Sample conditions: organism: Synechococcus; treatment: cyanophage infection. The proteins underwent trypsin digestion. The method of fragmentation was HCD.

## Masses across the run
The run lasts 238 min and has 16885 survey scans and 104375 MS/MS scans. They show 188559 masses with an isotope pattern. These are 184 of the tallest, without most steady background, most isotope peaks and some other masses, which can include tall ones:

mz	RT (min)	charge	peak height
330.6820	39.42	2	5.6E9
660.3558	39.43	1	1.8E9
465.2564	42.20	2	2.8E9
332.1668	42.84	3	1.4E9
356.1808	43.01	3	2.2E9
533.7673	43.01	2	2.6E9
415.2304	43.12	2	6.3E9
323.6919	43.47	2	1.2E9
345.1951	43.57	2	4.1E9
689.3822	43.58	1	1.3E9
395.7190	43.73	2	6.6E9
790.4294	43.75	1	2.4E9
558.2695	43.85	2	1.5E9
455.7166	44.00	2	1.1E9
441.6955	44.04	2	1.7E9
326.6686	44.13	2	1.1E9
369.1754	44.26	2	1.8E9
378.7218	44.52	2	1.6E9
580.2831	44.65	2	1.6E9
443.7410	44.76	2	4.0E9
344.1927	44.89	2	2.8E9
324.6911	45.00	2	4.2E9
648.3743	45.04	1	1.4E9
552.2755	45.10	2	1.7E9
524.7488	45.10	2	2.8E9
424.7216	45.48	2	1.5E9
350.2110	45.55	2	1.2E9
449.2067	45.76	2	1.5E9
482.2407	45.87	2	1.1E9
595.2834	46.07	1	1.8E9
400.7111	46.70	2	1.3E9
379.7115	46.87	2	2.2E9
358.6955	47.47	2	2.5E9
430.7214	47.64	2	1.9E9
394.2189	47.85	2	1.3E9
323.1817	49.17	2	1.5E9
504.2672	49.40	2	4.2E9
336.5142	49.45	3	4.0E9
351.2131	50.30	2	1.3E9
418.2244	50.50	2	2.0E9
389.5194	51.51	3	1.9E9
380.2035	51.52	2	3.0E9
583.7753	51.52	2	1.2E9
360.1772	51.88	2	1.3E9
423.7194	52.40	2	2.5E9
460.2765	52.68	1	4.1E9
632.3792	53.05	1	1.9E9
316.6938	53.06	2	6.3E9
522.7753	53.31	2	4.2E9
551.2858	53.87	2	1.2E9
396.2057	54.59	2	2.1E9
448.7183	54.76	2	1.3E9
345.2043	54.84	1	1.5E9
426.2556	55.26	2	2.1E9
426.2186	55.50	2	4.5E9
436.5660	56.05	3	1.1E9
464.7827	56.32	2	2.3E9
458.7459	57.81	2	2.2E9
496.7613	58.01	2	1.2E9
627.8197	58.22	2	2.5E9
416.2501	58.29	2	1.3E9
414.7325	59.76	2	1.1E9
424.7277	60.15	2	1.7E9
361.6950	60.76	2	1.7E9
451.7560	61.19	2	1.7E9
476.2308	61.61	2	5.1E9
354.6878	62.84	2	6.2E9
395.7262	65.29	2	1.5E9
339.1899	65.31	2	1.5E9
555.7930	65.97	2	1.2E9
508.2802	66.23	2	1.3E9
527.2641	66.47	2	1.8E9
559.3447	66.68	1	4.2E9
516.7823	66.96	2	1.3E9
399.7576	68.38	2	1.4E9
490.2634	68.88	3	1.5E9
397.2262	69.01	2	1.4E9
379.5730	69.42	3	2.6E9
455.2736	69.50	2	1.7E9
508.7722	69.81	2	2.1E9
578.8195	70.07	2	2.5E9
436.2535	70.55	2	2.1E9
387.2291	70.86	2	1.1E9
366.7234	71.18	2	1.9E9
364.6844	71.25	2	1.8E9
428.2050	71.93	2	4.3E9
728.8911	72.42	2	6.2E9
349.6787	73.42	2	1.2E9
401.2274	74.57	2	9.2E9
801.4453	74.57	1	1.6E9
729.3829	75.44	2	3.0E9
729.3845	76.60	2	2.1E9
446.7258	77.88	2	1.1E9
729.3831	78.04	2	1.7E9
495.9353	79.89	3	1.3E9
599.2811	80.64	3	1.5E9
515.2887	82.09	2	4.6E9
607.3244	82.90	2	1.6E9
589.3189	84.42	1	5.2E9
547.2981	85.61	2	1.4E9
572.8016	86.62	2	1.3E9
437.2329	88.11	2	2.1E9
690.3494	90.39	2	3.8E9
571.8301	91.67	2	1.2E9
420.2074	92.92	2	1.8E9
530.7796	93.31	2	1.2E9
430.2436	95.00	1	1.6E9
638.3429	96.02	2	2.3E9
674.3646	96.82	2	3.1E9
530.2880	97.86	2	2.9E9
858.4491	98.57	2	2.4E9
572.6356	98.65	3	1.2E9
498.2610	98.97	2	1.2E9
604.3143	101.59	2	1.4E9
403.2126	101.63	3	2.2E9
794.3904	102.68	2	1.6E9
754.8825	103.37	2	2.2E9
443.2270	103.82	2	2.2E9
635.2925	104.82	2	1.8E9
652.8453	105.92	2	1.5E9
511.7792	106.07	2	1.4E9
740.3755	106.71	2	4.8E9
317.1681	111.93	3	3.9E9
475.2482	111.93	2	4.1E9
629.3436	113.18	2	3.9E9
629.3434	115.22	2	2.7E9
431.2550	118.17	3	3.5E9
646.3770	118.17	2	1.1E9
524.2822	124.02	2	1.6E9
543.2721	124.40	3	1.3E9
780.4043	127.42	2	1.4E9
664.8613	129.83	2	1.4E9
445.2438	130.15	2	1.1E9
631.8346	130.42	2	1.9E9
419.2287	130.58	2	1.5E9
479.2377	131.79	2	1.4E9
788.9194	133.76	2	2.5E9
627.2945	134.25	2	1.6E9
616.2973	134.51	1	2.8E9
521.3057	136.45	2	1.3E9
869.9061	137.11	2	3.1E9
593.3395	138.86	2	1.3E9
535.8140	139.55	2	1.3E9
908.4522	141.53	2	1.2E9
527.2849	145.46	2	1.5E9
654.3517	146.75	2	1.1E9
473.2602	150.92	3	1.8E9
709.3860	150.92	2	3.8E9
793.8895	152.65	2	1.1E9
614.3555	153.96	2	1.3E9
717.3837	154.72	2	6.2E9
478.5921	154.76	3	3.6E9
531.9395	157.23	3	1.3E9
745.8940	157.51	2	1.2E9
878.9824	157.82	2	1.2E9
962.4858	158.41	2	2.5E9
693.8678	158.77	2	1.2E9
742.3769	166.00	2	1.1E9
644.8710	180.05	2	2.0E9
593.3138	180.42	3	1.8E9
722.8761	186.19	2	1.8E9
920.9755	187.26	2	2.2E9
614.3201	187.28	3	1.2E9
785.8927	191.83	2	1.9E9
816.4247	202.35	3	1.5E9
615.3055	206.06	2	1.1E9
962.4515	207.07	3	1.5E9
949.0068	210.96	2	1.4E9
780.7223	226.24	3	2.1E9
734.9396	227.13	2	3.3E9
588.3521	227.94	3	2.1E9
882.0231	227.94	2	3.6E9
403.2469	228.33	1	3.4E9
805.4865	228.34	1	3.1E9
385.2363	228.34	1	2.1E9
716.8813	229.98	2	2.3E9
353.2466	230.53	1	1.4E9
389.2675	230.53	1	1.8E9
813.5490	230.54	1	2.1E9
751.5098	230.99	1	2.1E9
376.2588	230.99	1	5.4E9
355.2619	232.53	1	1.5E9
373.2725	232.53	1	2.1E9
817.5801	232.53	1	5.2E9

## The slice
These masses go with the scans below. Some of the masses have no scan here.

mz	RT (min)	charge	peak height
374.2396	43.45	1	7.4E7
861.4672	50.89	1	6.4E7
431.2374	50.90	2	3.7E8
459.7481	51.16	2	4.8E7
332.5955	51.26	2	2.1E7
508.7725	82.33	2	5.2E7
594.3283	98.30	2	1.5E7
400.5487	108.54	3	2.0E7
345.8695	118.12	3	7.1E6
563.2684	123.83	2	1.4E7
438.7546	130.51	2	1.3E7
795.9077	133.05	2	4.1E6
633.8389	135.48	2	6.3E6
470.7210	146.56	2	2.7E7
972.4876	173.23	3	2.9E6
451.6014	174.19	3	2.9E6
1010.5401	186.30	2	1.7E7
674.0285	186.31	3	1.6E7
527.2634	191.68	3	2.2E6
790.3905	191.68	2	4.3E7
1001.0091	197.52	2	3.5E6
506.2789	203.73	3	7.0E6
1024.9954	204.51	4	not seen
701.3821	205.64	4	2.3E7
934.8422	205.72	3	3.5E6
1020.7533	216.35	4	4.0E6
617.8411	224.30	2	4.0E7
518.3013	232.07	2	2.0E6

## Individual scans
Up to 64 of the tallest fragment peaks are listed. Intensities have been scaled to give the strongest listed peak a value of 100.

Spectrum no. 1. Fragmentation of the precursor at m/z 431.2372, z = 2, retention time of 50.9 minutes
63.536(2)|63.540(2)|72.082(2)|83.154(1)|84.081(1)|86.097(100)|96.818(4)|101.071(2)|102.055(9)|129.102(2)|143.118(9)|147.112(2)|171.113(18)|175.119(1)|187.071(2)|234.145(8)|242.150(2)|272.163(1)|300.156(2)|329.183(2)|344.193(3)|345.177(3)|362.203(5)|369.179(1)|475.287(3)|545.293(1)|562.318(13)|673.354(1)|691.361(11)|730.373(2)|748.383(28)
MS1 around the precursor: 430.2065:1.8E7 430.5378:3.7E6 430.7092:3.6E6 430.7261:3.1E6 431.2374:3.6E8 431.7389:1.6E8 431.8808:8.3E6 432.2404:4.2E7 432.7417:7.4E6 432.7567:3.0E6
Match: LGESLQSK
Reliability: 99%
Identified fragments:
84.081 K-NH3 immonium
86.097 L/I immonium
101.071 Q immonium
102.055 E immonium
129.102 y1-H2O
143.118 a2
147.112 y1
171.113 b2
187.071 int(GE)
234.145 y2
242.150 int(LQ)
272.163 a3
300.156 b3
329.183 int(SLQ)
344.193 y3-H2O
345.177 y3-NH3
362.203 y3
369.179 b4-H2O
475.287 y4
545.293 y5-NH3
562.318 y5
673.354 y6-H2O
691.361 y6
730.373 y7-H2O
748.383 y7

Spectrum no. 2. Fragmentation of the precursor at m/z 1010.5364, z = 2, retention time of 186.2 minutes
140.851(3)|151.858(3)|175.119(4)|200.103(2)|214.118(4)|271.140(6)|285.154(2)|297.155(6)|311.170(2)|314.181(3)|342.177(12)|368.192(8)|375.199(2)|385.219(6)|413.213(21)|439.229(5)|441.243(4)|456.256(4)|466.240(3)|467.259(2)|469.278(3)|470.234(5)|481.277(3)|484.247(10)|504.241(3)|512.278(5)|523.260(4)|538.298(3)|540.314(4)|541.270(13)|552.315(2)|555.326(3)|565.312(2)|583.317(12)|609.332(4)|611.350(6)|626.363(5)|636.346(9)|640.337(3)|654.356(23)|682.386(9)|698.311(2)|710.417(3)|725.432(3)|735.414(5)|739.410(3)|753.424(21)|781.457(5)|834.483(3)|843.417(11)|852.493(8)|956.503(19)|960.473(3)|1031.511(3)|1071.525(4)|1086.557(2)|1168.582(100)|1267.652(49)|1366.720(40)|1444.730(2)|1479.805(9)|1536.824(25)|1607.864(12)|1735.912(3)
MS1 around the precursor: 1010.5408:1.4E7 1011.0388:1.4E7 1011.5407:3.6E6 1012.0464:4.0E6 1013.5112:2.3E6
Match: AAAAGAAGLVVPDLPLEEAER
Reliability: 99%
Identified fragments:
175.119 y1
200.103 int(AAG)
214.118 b3
271.140 int(AAAG)
285.154 b4
314.181 a5
342.177 b5
375.199 y3
385.219 a6
413.213 b6
456.256 a7
466.240 b7-H2O
484.247 b7
504.241 y4
523.260 b8-H2O
541.270 b8
626.363 a9
636.346 b9-H2O
654.356 b9
725.432 a10
735.414 b10-H2O
753.424 b10
834.483 b11-H2O
843.417 y7
852.493 b11
956.503 y8
1071.525 y9
1168.582 y10
1267.652 y11
1366.720 y12
1479.805 y13
1536.824 y14
1607.864 y15
1735.912 y17

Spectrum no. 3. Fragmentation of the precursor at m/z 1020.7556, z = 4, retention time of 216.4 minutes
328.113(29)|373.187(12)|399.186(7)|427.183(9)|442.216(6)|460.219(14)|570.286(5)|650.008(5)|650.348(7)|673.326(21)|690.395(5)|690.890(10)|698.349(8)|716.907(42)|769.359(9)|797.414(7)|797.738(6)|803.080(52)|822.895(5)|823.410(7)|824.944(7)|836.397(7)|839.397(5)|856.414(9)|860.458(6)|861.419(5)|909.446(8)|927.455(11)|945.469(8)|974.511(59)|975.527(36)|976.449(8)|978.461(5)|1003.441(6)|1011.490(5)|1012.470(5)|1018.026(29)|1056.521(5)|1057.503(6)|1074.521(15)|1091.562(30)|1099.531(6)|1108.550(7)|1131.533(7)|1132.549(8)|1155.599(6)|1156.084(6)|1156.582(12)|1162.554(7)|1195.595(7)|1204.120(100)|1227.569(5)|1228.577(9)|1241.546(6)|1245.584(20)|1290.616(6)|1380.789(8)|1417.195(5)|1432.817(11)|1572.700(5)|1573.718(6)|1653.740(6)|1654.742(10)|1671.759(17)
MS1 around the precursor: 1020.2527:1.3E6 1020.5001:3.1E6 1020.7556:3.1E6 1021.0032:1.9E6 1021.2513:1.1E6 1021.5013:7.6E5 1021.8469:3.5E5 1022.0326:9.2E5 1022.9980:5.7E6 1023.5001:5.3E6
Match: ALEGAQQASAFGNPDDVPQFSPMATDPLPQLDRPLMPR as its M+2 isotope
Reliability: 90%
Identified fragments:
328.113 int(PDD)
373.187 int(PQF)
427.183 int(PDDV)
460.219 int(PQFS)
570.286 b6
650.008 y17(3+)
650.348 y17(3+)+i
698.349 b7
716.907 y12(2+)
803.080 y21(3+)
824.944 y14(2+)
839.397 b9-NH3
856.414 b9
860.458 y15(2+)
909.446 b10-H2O
927.455 b10
974.511 y17(2+)
1018.026 y18(2+)
1056.521 b11-H2O
1057.503 b11-NH3
1074.521 b11
1091.562 y19(2+)
1131.533 b12
1155.599 y20(2+)
1195.595 y21-NH3(2+)
1204.120 y21(2+)
1227.569 b13-H2O
1228.577 b13-H2O+i
1245.584 b13
1417.195 y25(2+)
1432.817 y12
1572.700 b16
1653.740 b17-H2O
1654.742 b17-NH3
1671.759 b17

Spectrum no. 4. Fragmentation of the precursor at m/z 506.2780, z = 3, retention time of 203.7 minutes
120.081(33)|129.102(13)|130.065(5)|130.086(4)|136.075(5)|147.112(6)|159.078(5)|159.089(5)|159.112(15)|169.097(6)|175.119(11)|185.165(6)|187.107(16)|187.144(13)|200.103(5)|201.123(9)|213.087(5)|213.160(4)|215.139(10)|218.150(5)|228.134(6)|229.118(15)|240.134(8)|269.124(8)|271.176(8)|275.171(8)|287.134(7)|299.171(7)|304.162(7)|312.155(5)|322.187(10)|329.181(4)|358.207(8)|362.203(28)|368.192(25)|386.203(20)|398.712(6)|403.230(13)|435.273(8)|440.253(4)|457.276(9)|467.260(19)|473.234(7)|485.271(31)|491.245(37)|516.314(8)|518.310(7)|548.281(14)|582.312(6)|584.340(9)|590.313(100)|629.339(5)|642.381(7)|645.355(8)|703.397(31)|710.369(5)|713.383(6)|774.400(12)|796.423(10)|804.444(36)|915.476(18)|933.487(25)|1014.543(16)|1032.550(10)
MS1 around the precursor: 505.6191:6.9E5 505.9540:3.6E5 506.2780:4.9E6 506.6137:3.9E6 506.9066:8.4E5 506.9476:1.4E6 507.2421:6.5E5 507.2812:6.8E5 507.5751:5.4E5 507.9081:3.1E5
Match: VSAAGVVETLVESGAK
Reliability: 99%
Identified fragments:
129.102 y1-H2O
130.086 y1-NH3
147.112 y1
159.112 a2
169.097 b2-H2O
185.165 int(LV-CO)
187.107 b2
187.144 int(TL-CO)
200.103 int(AAG)
201.123 y2-NH3
213.160 int(LV)
215.139 int(TL)
218.150 y2
228.134 int(AGV)
229.118 int(VE)
240.134 b3-H2O
275.171 y3
287.134 int(SAAG)
299.171 int(AAGV)
329.181 b4
358.207 a5
362.203 y4
368.192 b5-H2O
386.203 b5
457.276 a6
467.260 b6-H2O
473.234 y5-H2O
485.271 b6
491.245 y5
584.340 b7
590.313 y6
703.397 y7
713.383 b8
796.423 b9-H2O
804.444 y8
915.476 y9-H2O
933.487 y9
1014.543 y10-H2O
1032.550 y10

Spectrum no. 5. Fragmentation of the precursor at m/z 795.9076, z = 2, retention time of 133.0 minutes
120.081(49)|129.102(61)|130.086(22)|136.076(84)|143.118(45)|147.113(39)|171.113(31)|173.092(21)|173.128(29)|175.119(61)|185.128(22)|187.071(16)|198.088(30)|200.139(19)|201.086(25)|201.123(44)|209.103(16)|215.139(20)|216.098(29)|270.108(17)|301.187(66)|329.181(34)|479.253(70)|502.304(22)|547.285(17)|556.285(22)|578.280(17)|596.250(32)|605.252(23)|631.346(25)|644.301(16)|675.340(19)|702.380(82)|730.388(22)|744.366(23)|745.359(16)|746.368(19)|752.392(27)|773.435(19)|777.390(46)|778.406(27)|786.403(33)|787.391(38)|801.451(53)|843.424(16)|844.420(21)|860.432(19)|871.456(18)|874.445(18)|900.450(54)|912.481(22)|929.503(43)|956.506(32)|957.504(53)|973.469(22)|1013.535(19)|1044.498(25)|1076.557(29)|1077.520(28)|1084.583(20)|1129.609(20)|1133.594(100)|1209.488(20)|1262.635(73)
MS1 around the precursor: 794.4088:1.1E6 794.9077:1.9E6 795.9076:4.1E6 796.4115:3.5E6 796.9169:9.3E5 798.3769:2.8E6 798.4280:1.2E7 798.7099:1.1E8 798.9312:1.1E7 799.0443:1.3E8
Match: ASGIEGFQVAEQQVK
Reliability: 99%
Identified fragments:
120.081 F immonium
129.102 y1-H2O
130.086 y1-NH3
147.113 y1
198.088 b3-H2O
216.098 b3
301.187 a4
329.181 b4
502.304 y4
631.346 y5
644.301 b7-H2O
702.380 y6
787.391 p-NH3(2+)
801.451 y7
912.481 y8-NH3
929.503 y8
1133.594 y10
1262.635 y11

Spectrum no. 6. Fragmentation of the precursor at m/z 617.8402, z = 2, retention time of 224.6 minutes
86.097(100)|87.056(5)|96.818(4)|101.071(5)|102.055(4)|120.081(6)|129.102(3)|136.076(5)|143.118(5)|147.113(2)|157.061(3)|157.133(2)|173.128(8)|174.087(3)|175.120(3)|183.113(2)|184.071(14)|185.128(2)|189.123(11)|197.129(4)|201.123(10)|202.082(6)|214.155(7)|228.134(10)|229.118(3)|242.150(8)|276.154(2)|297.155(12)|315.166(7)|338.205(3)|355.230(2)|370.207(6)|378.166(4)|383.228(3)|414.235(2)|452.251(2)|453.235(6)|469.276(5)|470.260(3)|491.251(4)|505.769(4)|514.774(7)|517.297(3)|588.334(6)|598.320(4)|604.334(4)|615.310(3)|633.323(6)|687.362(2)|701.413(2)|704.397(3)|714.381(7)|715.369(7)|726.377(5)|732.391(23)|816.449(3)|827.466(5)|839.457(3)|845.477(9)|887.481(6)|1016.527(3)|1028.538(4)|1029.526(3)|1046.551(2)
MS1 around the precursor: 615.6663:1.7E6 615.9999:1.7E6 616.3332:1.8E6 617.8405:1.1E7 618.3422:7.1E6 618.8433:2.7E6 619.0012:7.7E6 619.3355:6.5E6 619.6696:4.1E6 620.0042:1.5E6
Match: QLLDYVINSLG
Reliability: 99%
Identified fragments:
86.097 L/I immonium
87.056 N immonium
101.071 a1
136.076 Y immonium
173.128 int(SL-CO)
174.087 int(NS-CO)
183.113 int(SL-H2O)
184.071 int(NS-H2O)
189.123 y2
201.123 int(SL)
202.082 int(NS)
214.155 a2
228.134 int(IN)
229.118 int(LD)
242.150 b2
276.154 y3
297.155 int(INS-H2O)
315.166 int(INS)
338.205 b3-NH3
355.230 b3
378.166 int(DYV)
414.235 int(VINS)
452.251 b4-H2O
453.235 b4-NH3
470.260 b4
491.251 int(LDYV)
615.310 b5-H2O
633.323 b5
704.397 a6
714.381 b6-H2O
715.369 b6-NH3
732.391 b6
827.466 b7-H2O
845.477 b7
1028.538 b9-H2O
1029.526 b9-NH3
1046.551 b9

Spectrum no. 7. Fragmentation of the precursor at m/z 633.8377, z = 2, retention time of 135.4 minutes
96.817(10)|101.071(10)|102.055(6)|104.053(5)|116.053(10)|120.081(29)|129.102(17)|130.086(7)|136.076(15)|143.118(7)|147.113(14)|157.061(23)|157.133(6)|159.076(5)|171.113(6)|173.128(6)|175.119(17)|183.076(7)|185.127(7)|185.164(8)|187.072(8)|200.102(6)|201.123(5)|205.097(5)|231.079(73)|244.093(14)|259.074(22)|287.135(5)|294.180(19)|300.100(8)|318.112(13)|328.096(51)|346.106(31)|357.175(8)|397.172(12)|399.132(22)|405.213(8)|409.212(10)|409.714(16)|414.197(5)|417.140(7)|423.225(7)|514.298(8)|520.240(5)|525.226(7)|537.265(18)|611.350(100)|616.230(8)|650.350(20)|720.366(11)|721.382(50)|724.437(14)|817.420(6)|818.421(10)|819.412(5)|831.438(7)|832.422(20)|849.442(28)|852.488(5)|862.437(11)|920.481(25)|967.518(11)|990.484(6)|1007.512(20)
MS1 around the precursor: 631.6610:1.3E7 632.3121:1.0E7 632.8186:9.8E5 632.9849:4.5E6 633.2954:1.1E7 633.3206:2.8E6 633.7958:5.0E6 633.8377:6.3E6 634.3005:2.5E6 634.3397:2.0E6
Match: EGLDQLPPLER
Reliability: 99%
Identified fragments:
101.071 Q immonium
102.055 a1
159.076 a2
175.119 y1
187.072 b2
287.135 y2-NH3
357.175 int(LDQ)
397.172 b4-H2O
414.197 int(GLDQ)
514.298 y4
525.226 b5-H2O
611.350 y5
724.437 y6
832.422 b8-H2O
852.488 y7
967.518 y8

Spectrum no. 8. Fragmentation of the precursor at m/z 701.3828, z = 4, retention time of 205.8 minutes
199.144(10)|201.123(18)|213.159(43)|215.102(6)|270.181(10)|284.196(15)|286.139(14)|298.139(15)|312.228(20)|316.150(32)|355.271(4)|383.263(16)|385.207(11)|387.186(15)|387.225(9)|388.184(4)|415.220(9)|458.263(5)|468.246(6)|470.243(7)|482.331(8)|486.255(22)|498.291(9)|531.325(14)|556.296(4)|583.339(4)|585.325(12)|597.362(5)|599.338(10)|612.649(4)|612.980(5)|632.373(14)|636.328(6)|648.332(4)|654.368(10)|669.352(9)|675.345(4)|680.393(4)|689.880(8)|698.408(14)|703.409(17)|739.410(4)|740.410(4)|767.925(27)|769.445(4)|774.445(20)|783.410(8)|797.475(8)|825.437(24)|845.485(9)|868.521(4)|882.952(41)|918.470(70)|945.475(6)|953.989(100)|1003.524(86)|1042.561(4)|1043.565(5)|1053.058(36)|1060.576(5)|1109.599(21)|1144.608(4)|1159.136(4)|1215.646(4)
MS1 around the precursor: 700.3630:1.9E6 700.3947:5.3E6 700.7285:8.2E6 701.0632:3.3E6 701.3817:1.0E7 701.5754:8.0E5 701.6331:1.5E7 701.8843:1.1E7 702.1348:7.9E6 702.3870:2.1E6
Match: VTDVAVLVVAADDGVRPQTLEAISHAR
Reliability: 99%
Identified fragments:
199.144 int(VV)
201.123 b2
213.159 int(VL)
215.102 int(DV)
270.181 int(VAV)
284.196 int(AVL)
286.139 int(DVA)
298.139 b3-H2O
312.228 int(VLV)
316.150 b3
383.263 int(VAVL)
385.207 int(DVAV)
387.186 int(TDVA)
387.225 a4
415.220 b4
458.263 a5
468.246 b5-H2O
470.243 y4
486.255 b5
585.325 b6
612.649 y17(3+)
612.980 y17(3+)+i
636.328 y18(3+)
654.368 y6
669.352 y19(3+)
680.393 b7-H2O
689.880 y12(2+)
698.408 b7
739.410 y13(2+)
767.925 y14(2+)
783.410 y7
797.475 b8
825.437 y15(2+)
882.952 y16(2+)
918.470 y17(2+)
945.475 y18-NH3(2+)
953.989 y18(2+)
1003.524 y19(2+)
1053.058 y20(2+)
1109.599 y21(2+)
1159.136 y22(2+)

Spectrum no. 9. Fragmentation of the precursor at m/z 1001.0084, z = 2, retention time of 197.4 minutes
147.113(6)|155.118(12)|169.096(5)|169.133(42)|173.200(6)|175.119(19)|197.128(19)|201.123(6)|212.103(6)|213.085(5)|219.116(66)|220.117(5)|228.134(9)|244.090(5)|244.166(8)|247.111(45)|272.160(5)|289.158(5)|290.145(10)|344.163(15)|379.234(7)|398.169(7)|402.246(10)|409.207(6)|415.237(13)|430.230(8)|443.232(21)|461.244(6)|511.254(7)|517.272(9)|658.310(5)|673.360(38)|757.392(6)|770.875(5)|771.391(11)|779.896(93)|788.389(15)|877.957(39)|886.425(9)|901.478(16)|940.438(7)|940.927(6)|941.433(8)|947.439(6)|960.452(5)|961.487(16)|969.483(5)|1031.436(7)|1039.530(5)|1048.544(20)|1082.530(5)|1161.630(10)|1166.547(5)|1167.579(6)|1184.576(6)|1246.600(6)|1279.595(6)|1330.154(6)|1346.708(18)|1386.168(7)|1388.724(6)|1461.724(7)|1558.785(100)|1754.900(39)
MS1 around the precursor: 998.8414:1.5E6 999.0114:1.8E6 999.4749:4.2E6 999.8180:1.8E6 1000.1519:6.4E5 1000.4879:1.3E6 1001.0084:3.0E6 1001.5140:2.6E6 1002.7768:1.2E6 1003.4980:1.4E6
Match: M[+15.9949]VPVPDGQLFLDGVDINR
Reliability: 99%
Identified fragments:
169.133 int(VP-CO)
175.119 y1
197.128 int(VP)
213.085 int(PD)
219.116 a2
220.117 a2+i
228.134 int(IN)
247.111 b2
289.158 y2
344.163 b3
379.234 b4-CH4SO
398.169 int(PDGQ)
402.246 y3
409.207 int(PVPD)
415.237 a4
443.232 b4
511.254 int(PDGQL)
517.272 y4
673.360 y6
779.896 y14(2+)
788.389 y7
877.957 y16(2+)
901.478 y8
1048.544 y9
1082.530 b10-H2O
1161.630 y10
1346.708 y12
1461.724 y13
1558.785 y14
1754.900 y16

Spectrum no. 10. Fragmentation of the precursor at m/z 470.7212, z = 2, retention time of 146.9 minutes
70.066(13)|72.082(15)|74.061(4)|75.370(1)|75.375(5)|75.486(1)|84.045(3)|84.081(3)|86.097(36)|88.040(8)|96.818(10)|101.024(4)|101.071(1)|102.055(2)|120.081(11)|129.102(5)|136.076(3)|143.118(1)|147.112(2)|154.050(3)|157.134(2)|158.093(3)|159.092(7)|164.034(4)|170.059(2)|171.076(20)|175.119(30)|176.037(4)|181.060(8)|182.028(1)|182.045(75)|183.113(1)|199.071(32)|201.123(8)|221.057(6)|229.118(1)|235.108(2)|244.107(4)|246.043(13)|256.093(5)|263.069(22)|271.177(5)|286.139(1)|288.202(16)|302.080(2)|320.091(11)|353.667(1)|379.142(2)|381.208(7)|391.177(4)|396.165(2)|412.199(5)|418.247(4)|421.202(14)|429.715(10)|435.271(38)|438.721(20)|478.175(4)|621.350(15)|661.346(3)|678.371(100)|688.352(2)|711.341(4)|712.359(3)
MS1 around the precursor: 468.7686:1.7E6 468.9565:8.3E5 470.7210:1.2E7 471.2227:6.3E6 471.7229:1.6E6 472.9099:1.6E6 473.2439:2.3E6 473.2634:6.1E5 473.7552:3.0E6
Match: DM[+15.9949]GWFLR
Reliability: 99%
Identified fragments:
86.097 L/I immonium
88.040 a1
120.081 F immonium
158.093 y1-NH3
159.092 W immonium
175.119 y1
199.071 b2-CH4SO
244.107 int(GW)
256.093 b3-CH4SO
263.069 b2
271.177 y2-NH3
288.202 y2
302.080 b3-H2O
320.091 b3
391.177 int(GWF)
418.247 y3-NH3
435.271 y3
438.721 p-CH4SO(2+)
621.350 y4
661.346 y5-NH3
678.371 y5

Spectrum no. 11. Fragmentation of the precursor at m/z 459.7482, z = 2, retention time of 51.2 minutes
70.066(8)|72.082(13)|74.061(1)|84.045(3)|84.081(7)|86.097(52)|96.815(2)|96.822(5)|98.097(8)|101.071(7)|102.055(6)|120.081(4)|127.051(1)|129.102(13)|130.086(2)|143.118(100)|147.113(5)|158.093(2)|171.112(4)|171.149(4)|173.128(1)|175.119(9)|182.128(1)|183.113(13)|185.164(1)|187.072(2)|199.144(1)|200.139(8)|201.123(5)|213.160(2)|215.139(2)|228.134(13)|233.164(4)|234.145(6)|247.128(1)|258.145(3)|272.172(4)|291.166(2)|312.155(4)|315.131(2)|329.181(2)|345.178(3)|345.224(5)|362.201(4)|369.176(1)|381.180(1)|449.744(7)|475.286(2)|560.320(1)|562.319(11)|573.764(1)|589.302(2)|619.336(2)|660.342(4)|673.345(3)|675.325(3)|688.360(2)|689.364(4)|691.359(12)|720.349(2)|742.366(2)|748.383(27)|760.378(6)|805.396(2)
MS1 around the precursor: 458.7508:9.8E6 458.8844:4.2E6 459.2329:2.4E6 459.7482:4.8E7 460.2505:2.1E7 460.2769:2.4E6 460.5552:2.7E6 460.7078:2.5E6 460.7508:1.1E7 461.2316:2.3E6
Relative to scan 1, the neutral mass is about 57.02 Da heavier. The peaks in common include scan 1's y1, y2, y3, y4, y5, y6 and y7. Shifted by that mass: scan 1's b2 to 228.134.
Match: [+57.0215]-LGESLQSK
Reliability: 80%
Identified fragments:
84.045 E-H2O immonium
84.081 K-NH3 immonium
86.097 L/I immonium
101.071 Q immonium
102.055 E immonium
129.102 y1-H2O
130.086 y1-NH3
143.118 a1
147.113 y1
171.112 b1
173.128 int(SL-CO)
183.113 int(SL-H2O)
187.072 int(GE)
200.139 a2
201.123 int(SL)
228.134 b2
234.145 y2
329.181 a3
345.178 y3-NH3
362.201 y3
475.286 y4
562.319 y5
673.345 y6-H2O
691.359 y6
748.383 y7

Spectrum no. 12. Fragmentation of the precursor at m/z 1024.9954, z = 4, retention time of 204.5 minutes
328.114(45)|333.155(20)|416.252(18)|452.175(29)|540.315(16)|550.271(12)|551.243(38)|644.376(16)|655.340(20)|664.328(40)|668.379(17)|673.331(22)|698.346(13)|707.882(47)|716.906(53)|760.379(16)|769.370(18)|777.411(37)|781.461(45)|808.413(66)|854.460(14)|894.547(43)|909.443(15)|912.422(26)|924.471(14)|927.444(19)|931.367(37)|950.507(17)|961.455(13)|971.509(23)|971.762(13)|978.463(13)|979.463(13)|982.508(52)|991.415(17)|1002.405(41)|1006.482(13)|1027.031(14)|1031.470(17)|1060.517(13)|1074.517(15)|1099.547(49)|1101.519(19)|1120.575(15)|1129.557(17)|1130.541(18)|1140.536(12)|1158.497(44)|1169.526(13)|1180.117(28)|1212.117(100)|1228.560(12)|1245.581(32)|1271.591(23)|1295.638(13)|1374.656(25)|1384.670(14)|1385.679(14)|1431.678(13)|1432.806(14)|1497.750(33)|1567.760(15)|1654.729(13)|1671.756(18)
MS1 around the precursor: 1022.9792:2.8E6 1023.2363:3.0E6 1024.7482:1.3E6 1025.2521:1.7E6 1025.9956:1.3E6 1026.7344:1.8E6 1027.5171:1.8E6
Match: ALEGAQQASAFGNPDDVPQFSPM[+15.9949]ATDPLPQLDRPLMPR as its M+3 isotope
Reliability: 60%
Next best: ALEGAQQASAFGN[+0.9840]PDDVPQFSPM[+15.9949]ATDPLPQLDRPLMPR as its M+2 isotope, probability 25%
Deamidation and a 13C precursor both add about 1 Da.
Identified fragments, assuming the first:
328.114 int(PDD)
655.340 y17(3+)
668.379 y11(2+)
698.346 b7
716.906 y12(2+)
808.413 y21(3+)
909.443 b10-H2O
927.444 b10
950.507 y17-CH4SO(2+)
982.508 y17(2+)
1006.482 y37(4+)
1074.517 b11
1099.547 y19(2+)
1180.117 y21-CH4SO(2+)
1212.117 y21(2+)
1228.560 b13-NH3
1245.581 b13
1432.806 y12
1654.729 b17-NH3
1671.756 b17

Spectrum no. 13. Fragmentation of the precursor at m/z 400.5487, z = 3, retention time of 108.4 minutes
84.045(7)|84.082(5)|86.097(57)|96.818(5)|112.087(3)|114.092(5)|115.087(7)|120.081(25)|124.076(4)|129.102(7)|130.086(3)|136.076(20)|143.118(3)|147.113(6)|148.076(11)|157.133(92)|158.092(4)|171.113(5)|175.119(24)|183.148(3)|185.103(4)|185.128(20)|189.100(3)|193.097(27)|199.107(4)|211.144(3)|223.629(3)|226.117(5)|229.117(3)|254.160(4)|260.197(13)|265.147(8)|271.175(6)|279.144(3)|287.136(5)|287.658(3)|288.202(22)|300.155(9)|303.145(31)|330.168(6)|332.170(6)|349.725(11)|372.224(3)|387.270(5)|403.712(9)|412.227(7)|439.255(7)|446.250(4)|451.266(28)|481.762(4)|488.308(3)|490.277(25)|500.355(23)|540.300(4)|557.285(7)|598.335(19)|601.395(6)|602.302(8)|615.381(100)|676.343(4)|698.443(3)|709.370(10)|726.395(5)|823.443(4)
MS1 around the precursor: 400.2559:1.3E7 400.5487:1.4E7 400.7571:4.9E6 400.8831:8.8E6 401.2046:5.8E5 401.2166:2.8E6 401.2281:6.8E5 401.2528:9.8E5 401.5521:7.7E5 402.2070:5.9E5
Match: GYRPQFYIR
Reliability: 99%
Identified fragments:
84.045 Q-NH3 immonium
86.097 L/I immonium
112.087 R-NH3 immonium
120.081 F immonium
136.076 Y immonium
158.092 y1-NH3
175.119 y1
189.100 b3(2+)
193.097 a2
271.175 y2-NH3
288.202 y2
403.712 y6-NH3(2+)
412.227 y6(2+)
451.266 y3
481.762 y7-NH3(2+)
490.277 y7(2+)
598.335 y4
602.302 b5
709.370 y5-NH3
726.395 y5
823.443 y6

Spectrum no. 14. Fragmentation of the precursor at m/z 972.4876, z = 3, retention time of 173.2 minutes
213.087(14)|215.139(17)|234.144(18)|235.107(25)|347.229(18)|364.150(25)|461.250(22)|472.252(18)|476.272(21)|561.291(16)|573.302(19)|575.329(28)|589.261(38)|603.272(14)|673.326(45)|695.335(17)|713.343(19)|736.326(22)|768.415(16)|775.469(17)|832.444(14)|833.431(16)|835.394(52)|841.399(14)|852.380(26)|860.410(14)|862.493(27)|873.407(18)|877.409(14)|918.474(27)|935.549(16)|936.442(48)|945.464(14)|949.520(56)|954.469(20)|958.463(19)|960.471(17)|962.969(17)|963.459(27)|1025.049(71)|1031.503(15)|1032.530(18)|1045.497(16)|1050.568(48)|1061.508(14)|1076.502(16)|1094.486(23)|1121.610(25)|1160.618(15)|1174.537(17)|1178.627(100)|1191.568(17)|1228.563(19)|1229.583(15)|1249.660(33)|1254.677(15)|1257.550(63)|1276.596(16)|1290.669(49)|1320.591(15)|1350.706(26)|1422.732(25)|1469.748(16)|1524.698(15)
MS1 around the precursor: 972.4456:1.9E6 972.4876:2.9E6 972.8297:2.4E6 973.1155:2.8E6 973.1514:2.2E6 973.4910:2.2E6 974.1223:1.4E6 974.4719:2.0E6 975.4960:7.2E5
Match: YAEPGAFVTPTTTASATAGATSSSIVELSK
Reliability: 99%
Identified fragments:
234.144 y2
235.107 b2
347.229 y3
364.150 b3
472.252 int(PGAFV)
476.272 y4
573.302 int(PGAFVT)
589.261 b6
736.326 b7
775.469 y7
835.394 b8
862.493 y8
936.442 b9
949.520 y9
1032.530 y22-NH3(2+)
1050.568 y10
1121.610 y11
1160.618 y12-H2O
1178.627 y12
1249.660 y13
1350.706 y14

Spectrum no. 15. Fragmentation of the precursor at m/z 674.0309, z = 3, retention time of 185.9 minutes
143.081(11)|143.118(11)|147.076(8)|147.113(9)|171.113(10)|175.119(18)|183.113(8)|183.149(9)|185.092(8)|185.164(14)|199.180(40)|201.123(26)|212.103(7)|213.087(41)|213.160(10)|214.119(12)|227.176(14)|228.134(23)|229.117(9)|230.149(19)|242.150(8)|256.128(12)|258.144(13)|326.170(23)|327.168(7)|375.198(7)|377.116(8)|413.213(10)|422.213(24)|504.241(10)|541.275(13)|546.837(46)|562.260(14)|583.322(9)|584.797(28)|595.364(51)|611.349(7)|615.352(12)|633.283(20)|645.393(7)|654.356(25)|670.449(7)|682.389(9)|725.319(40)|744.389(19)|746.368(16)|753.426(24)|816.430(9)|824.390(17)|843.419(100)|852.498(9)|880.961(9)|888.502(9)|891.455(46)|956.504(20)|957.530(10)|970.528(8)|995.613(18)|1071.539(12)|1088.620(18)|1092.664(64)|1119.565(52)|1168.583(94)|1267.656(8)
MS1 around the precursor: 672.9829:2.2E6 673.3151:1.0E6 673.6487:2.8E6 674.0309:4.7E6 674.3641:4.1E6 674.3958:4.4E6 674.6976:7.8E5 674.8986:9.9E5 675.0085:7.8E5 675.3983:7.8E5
Same neutral mass as scan 2, at another charge and at about the same time. The peaks in common include scan 2's y1, y3, y4, y7, y8, y9, y10 and y11.
Match: AAAAGAAGLVVPDLPLEEAER
Reliability: 99%
Identified fragments:
143.081 b2
175.119 y1
214.119 b3
242.150 int(AGL)
326.170 int(PDL)
375.198 y3
413.213 b6
422.213 y7(2+)
504.241 y4
541.275 b8
584.797 y10(2+)
633.283 y5
654.356 b9
746.368 y6
753.426 b10
843.419 y7
852.498 b11
956.504 y8
1071.539 y9
1168.583 y10
1267.656 y11

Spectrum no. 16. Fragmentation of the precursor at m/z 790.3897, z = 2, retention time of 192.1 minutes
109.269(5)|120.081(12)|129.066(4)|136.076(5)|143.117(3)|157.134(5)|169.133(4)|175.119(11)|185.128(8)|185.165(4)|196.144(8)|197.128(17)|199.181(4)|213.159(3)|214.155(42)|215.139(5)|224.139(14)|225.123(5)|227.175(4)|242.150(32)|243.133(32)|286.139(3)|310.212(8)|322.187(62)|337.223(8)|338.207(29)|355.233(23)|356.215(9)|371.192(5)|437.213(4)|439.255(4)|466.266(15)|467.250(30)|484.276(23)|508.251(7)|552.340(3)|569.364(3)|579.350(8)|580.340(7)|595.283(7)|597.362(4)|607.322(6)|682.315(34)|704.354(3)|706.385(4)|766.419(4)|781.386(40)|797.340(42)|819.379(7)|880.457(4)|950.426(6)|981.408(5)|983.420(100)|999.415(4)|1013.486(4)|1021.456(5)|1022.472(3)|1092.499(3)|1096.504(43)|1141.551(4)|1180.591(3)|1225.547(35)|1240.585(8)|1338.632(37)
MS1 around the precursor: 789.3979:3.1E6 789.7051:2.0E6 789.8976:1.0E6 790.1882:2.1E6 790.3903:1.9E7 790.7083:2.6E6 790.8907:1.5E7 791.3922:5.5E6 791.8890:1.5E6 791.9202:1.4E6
Match: QLLEIWDSSADFR
Reliability: 99%
Identified fragments:
120.081 F immonium
175.119 y1
199.181 int(LL-CO)
214.155 a2
215.139 int(LE-CO)
224.139 b2-H2O
225.123 b2-NH3
227.175 int(LL)
242.150 b2
243.133 int(LE)
322.187 y2
337.223 b3-H2O
338.207 b3-NH3
355.233 b3
356.215 int(LLE)
437.213 y3
466.266 b4-H2O
467.250 b4-NH3
484.276 b4
508.251 y4
569.364 a5
579.350 b5-H2O
595.283 y5
597.362 b5
682.315 y6
766.419 b6-NH3
781.386 p-H2O(2+)
797.340 y7
880.457 b7-H2O
983.420 y8
1096.504 y9
1225.547 y10
1240.585 b11-H2O
1338.632 y11

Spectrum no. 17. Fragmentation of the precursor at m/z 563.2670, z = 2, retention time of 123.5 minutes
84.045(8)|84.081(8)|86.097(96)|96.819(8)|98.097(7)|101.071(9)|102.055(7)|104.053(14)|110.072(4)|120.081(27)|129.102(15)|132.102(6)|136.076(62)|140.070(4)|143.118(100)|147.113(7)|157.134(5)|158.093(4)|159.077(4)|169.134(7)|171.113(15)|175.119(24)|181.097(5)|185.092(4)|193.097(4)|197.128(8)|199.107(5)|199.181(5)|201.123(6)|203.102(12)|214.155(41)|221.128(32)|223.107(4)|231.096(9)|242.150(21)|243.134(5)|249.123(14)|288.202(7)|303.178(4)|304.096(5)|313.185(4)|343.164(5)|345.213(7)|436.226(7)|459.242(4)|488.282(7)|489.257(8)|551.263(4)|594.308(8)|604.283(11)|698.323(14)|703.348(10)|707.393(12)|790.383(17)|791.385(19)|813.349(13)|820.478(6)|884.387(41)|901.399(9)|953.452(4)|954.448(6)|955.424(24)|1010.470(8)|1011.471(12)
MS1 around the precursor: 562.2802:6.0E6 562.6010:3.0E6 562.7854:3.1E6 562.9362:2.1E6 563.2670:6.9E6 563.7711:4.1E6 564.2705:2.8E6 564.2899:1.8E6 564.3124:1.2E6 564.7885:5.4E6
Match: [+57.0215]-IAADFDNFR
Reliability: 80%
Identified fragments:
86.097 L/I immonium
120.081 F immonium
143.118 a1
158.093 y1-NH3
171.113 b1
175.119 y1
214.155 a2
242.150 b2
313.185 b3
436.226 y3
698.323 y5
813.349 y6
884.387 y7
955.424 y8

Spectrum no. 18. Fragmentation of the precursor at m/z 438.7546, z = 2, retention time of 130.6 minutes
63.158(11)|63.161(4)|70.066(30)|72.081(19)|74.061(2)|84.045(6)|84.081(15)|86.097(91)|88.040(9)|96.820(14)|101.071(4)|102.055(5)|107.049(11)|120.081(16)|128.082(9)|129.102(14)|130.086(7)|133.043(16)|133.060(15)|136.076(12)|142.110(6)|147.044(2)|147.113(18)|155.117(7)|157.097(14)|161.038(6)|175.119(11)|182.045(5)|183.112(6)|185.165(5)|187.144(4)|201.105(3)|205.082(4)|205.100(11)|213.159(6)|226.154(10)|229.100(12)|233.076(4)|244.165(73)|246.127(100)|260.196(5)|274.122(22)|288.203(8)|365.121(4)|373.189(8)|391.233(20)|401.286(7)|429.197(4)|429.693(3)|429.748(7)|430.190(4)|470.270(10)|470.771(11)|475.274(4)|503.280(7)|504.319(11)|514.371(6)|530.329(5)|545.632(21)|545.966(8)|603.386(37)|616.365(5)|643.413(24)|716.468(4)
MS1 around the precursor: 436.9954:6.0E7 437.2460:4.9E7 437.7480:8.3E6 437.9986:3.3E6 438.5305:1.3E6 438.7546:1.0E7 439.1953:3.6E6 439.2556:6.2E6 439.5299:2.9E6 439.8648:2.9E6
Match: C[+57.0215]IVLFPK
Reliability: 99%
Identified fragments:
70.066 P immonium
72.081 V immonium
84.081 K-NH3 immonium
86.097 L/I immonium
120.081 F immonium
129.102 y1-H2O
130.086 y1-NH3
133.043 a1
147.113 y1
185.165 int(IV-CO)
213.159 int(IV)
226.154 y2-H2O
244.165 y2
246.127 a2
274.122 b2
373.189 b3
391.233 y3
429.748 p-H2O(2+)
504.319 y4
603.386 y5
716.468 y6

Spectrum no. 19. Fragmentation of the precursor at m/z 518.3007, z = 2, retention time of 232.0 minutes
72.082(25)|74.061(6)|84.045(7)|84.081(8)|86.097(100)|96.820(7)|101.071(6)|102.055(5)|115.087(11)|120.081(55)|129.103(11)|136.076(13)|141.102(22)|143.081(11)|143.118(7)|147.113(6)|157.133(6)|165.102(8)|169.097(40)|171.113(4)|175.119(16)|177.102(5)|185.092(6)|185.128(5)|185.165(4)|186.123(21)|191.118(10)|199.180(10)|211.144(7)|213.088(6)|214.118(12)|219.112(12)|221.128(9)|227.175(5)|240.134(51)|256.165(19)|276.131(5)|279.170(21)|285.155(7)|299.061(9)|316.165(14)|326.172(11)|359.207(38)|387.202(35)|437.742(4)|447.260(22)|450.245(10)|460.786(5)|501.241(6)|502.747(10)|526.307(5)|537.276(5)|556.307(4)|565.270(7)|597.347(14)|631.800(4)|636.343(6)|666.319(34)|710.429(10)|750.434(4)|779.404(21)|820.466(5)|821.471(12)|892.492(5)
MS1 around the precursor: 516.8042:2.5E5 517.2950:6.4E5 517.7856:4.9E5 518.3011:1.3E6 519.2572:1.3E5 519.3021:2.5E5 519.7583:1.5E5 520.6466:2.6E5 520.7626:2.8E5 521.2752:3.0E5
Match: DPLLALTHR
Reliability: 99%
Identified fragments:
74.061 T immonium
86.097 L/I immonium
175.119 y1
185.092 a2
213.088 b2
326.172 b3
460.786 y8(2+)
526.307 y4
597.347 y5
710.429 y6

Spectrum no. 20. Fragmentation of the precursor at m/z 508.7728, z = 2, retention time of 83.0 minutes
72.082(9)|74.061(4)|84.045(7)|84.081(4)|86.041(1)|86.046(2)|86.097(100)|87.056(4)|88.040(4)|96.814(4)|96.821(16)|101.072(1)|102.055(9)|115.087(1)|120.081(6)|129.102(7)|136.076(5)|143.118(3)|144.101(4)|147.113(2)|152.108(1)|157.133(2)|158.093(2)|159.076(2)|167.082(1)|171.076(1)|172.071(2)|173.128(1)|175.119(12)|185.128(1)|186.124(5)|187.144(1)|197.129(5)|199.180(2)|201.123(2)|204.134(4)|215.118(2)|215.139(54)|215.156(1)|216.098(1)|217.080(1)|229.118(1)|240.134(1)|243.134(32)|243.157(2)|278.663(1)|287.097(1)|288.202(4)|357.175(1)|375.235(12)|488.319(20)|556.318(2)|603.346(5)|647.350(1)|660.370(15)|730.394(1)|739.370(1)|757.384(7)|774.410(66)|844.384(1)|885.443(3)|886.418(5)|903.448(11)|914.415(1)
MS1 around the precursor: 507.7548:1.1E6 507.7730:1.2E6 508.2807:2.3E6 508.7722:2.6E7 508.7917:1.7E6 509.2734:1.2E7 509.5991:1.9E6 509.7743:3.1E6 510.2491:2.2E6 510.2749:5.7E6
Match: LENGDISLR
Reliability: 99%
Identified fragments:
84.045 E-H2O immonium
86.097 L/I immonium
87.056 N immonium
88.040 D immonium
102.055 E immonium
158.093 y1-NH3
172.071 int(NG)
173.128 int(IS-CO)
175.119 y1
201.123 int(IS)
215.139 a2
229.118 int(DI)
243.134 b2
287.097 int(NGD)
288.202 y2
357.175 b3
375.235 y3
488.319 y4
603.346 y5
660.370 y6
757.384 y7-NH3
774.410 y7
885.443 y8-H2O
886.418 y8-NH3
903.448 y8

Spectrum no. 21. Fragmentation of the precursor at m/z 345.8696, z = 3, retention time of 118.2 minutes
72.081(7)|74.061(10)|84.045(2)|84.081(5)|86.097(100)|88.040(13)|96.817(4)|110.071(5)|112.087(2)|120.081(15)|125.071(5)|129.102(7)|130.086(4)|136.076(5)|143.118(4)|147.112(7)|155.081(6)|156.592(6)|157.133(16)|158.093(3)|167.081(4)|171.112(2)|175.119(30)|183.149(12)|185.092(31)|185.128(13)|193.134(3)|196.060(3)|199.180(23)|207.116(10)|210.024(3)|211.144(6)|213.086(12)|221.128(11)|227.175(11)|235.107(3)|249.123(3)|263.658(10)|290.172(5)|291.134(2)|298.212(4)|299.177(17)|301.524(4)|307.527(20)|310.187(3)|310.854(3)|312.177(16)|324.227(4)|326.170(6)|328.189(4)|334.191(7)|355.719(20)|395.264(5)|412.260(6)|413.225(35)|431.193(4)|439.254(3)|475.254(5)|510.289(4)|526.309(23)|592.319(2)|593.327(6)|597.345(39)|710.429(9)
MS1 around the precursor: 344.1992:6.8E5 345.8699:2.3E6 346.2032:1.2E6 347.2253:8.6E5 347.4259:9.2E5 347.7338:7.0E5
The same neutral mass as scan 19, at another charge, but 114 min earlier. Shared peaks include scan 19's b2, b3, y1, y4, y5 and y6.
Match: DPLLALTHR
Reliability: 99%
Identified fragments:
74.061 T immonium
86.097 L/I immonium
88.040 a1
110.071 H immonium
112.087 R-NH3 immonium
156.592 y2(2+)
157.133 int(LA-CO)
158.093 y1-NH3
175.119 y1
183.149 int(PL-CO)
185.092 a2
185.128 int(LA)
199.180 int(LL-CO)
207.116 y3(2+)
211.144 int(PL)
213.086 b2
227.175 int(LL)
263.658 y4(2+)
290.172 y5-H2O(2+)
298.212 int(LLA)
299.177 y5(2+)
307.527 y8(3+)
312.177 y2
324.227 int(PLL)
326.170 b3
355.719 y6(2+)
395.264 int(PLLA)
412.260 y7(2+)
413.225 y3
439.254 b4
510.289 b5
526.309 y4
597.345 y5
710.429 y6

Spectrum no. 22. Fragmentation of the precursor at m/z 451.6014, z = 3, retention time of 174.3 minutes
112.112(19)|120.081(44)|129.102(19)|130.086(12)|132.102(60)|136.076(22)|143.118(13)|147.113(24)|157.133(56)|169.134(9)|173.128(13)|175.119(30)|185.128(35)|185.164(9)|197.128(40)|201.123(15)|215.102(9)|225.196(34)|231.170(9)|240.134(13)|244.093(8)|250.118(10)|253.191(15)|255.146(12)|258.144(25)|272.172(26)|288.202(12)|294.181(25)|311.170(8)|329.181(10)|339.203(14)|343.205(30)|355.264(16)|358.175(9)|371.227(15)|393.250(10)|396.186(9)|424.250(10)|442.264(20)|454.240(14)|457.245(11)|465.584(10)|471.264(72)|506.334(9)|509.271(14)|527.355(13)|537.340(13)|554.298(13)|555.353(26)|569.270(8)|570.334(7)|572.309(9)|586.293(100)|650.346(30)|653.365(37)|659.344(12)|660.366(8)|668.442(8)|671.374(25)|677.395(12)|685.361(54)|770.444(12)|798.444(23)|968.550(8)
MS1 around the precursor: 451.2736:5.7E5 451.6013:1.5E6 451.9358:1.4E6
Match: ALLSGLLVDQAPR
Reliability: 99%
Identified fragments:
157.133 a2
173.128 int(LS-CO)
175.119 y1
185.128 b2
201.123 int(LS)
215.102 int(VD)
240.134 int(LSG-H2O)
244.093 int(DQ)
255.146 y2-NH3
258.144 int(LSG)
272.172 y2
343.205 y3
371.227 int(LLSG)
424.250 b5-H2O
442.264 b5
454.240 y4-NH3
471.264 y4
527.355 a6
537.340 b6-H2O
555.353 b6
569.270 y5-NH3
586.293 y5
685.361 y6
798.444 y7
968.550 y9

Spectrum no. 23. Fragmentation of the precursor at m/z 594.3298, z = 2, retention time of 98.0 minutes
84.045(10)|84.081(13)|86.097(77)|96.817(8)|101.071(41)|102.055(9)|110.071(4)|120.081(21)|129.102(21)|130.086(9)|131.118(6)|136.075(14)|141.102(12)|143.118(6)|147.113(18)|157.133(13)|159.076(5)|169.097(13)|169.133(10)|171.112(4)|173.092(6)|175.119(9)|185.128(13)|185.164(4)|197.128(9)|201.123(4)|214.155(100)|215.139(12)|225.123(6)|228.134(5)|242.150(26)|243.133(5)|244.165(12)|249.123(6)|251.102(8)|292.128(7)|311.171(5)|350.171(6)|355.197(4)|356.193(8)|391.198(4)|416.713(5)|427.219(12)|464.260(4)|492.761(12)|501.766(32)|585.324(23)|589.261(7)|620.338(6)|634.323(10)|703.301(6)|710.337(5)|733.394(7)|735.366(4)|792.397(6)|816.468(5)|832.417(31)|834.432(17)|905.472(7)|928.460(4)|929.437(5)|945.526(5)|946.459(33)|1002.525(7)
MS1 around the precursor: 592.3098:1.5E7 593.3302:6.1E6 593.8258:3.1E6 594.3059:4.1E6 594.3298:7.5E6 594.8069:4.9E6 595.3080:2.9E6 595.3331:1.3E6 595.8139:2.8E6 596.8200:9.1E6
Match: ELEEKLDALK
Reliability: 90%
Identified fragments:
84.045 E-H2O immonium
84.081 K-NH3 immonium
86.097 L/I immonium
102.055 a1
129.102 y1-H2O
130.086 y1-NH3
147.113 y1
215.139 a2
225.123 b2-H2O
243.133 b2
464.260 y8-H2O(2+)
585.324 p-H2O(2+)
928.460 b8
945.526 y8

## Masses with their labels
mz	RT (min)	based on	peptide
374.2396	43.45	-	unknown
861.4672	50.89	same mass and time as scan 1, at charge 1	LGESLQSK
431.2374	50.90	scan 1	LGESLQSK
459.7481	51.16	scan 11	[+57.0215]-LGESLQSK (uncertain)
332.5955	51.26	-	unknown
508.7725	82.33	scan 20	LENGDISLR
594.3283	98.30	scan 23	ELEEKLDALK
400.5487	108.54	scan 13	GYRPQFYIR
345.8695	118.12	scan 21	DPLLALTHR
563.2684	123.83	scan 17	[+57.0215]-IAADFDNFR (uncertain)
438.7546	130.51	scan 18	C[+57.0215]IVLFPK
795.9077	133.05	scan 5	ASGIEGFQVAEQQVK
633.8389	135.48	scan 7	EGLDQLPPLER
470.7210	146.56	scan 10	DM[+15.9949]GWFLR
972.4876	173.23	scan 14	YAEPGAFVTPTTTASATAGATSSSIVELSK
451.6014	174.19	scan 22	ALLSGLLVDQAPR
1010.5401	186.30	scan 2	AAAAGAAGLVVPDLPLEEAER
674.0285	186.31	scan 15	AAAAGAAGLVVPDLPLEEAER
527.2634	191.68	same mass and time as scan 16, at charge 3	QLLEIWDSSADFR
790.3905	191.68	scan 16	QLLEIWDSSADFR
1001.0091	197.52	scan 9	M[+15.9949]VPVPDGQLFLDGVDINR
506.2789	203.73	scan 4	VSAAGVVETLVESGAK
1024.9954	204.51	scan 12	ALEGAQQASAFGNPDDVPQFSPM[+15.9949]ATDPLPQLDRPLMPR as its M+3 isotope (uncertain)
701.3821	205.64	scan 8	VTDVAVLVVAADDGVRPQTLEAISHAR
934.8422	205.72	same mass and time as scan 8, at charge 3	VTDVAVLVVAADDGVRPQTLEAISHAR
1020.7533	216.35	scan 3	ALEGAQQASAFGNPDDVPQFSPMATDPLPQLDRPLMPR as its M+2 isotope
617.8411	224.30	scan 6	QLLDYVINSLG
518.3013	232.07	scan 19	DPLLALTHR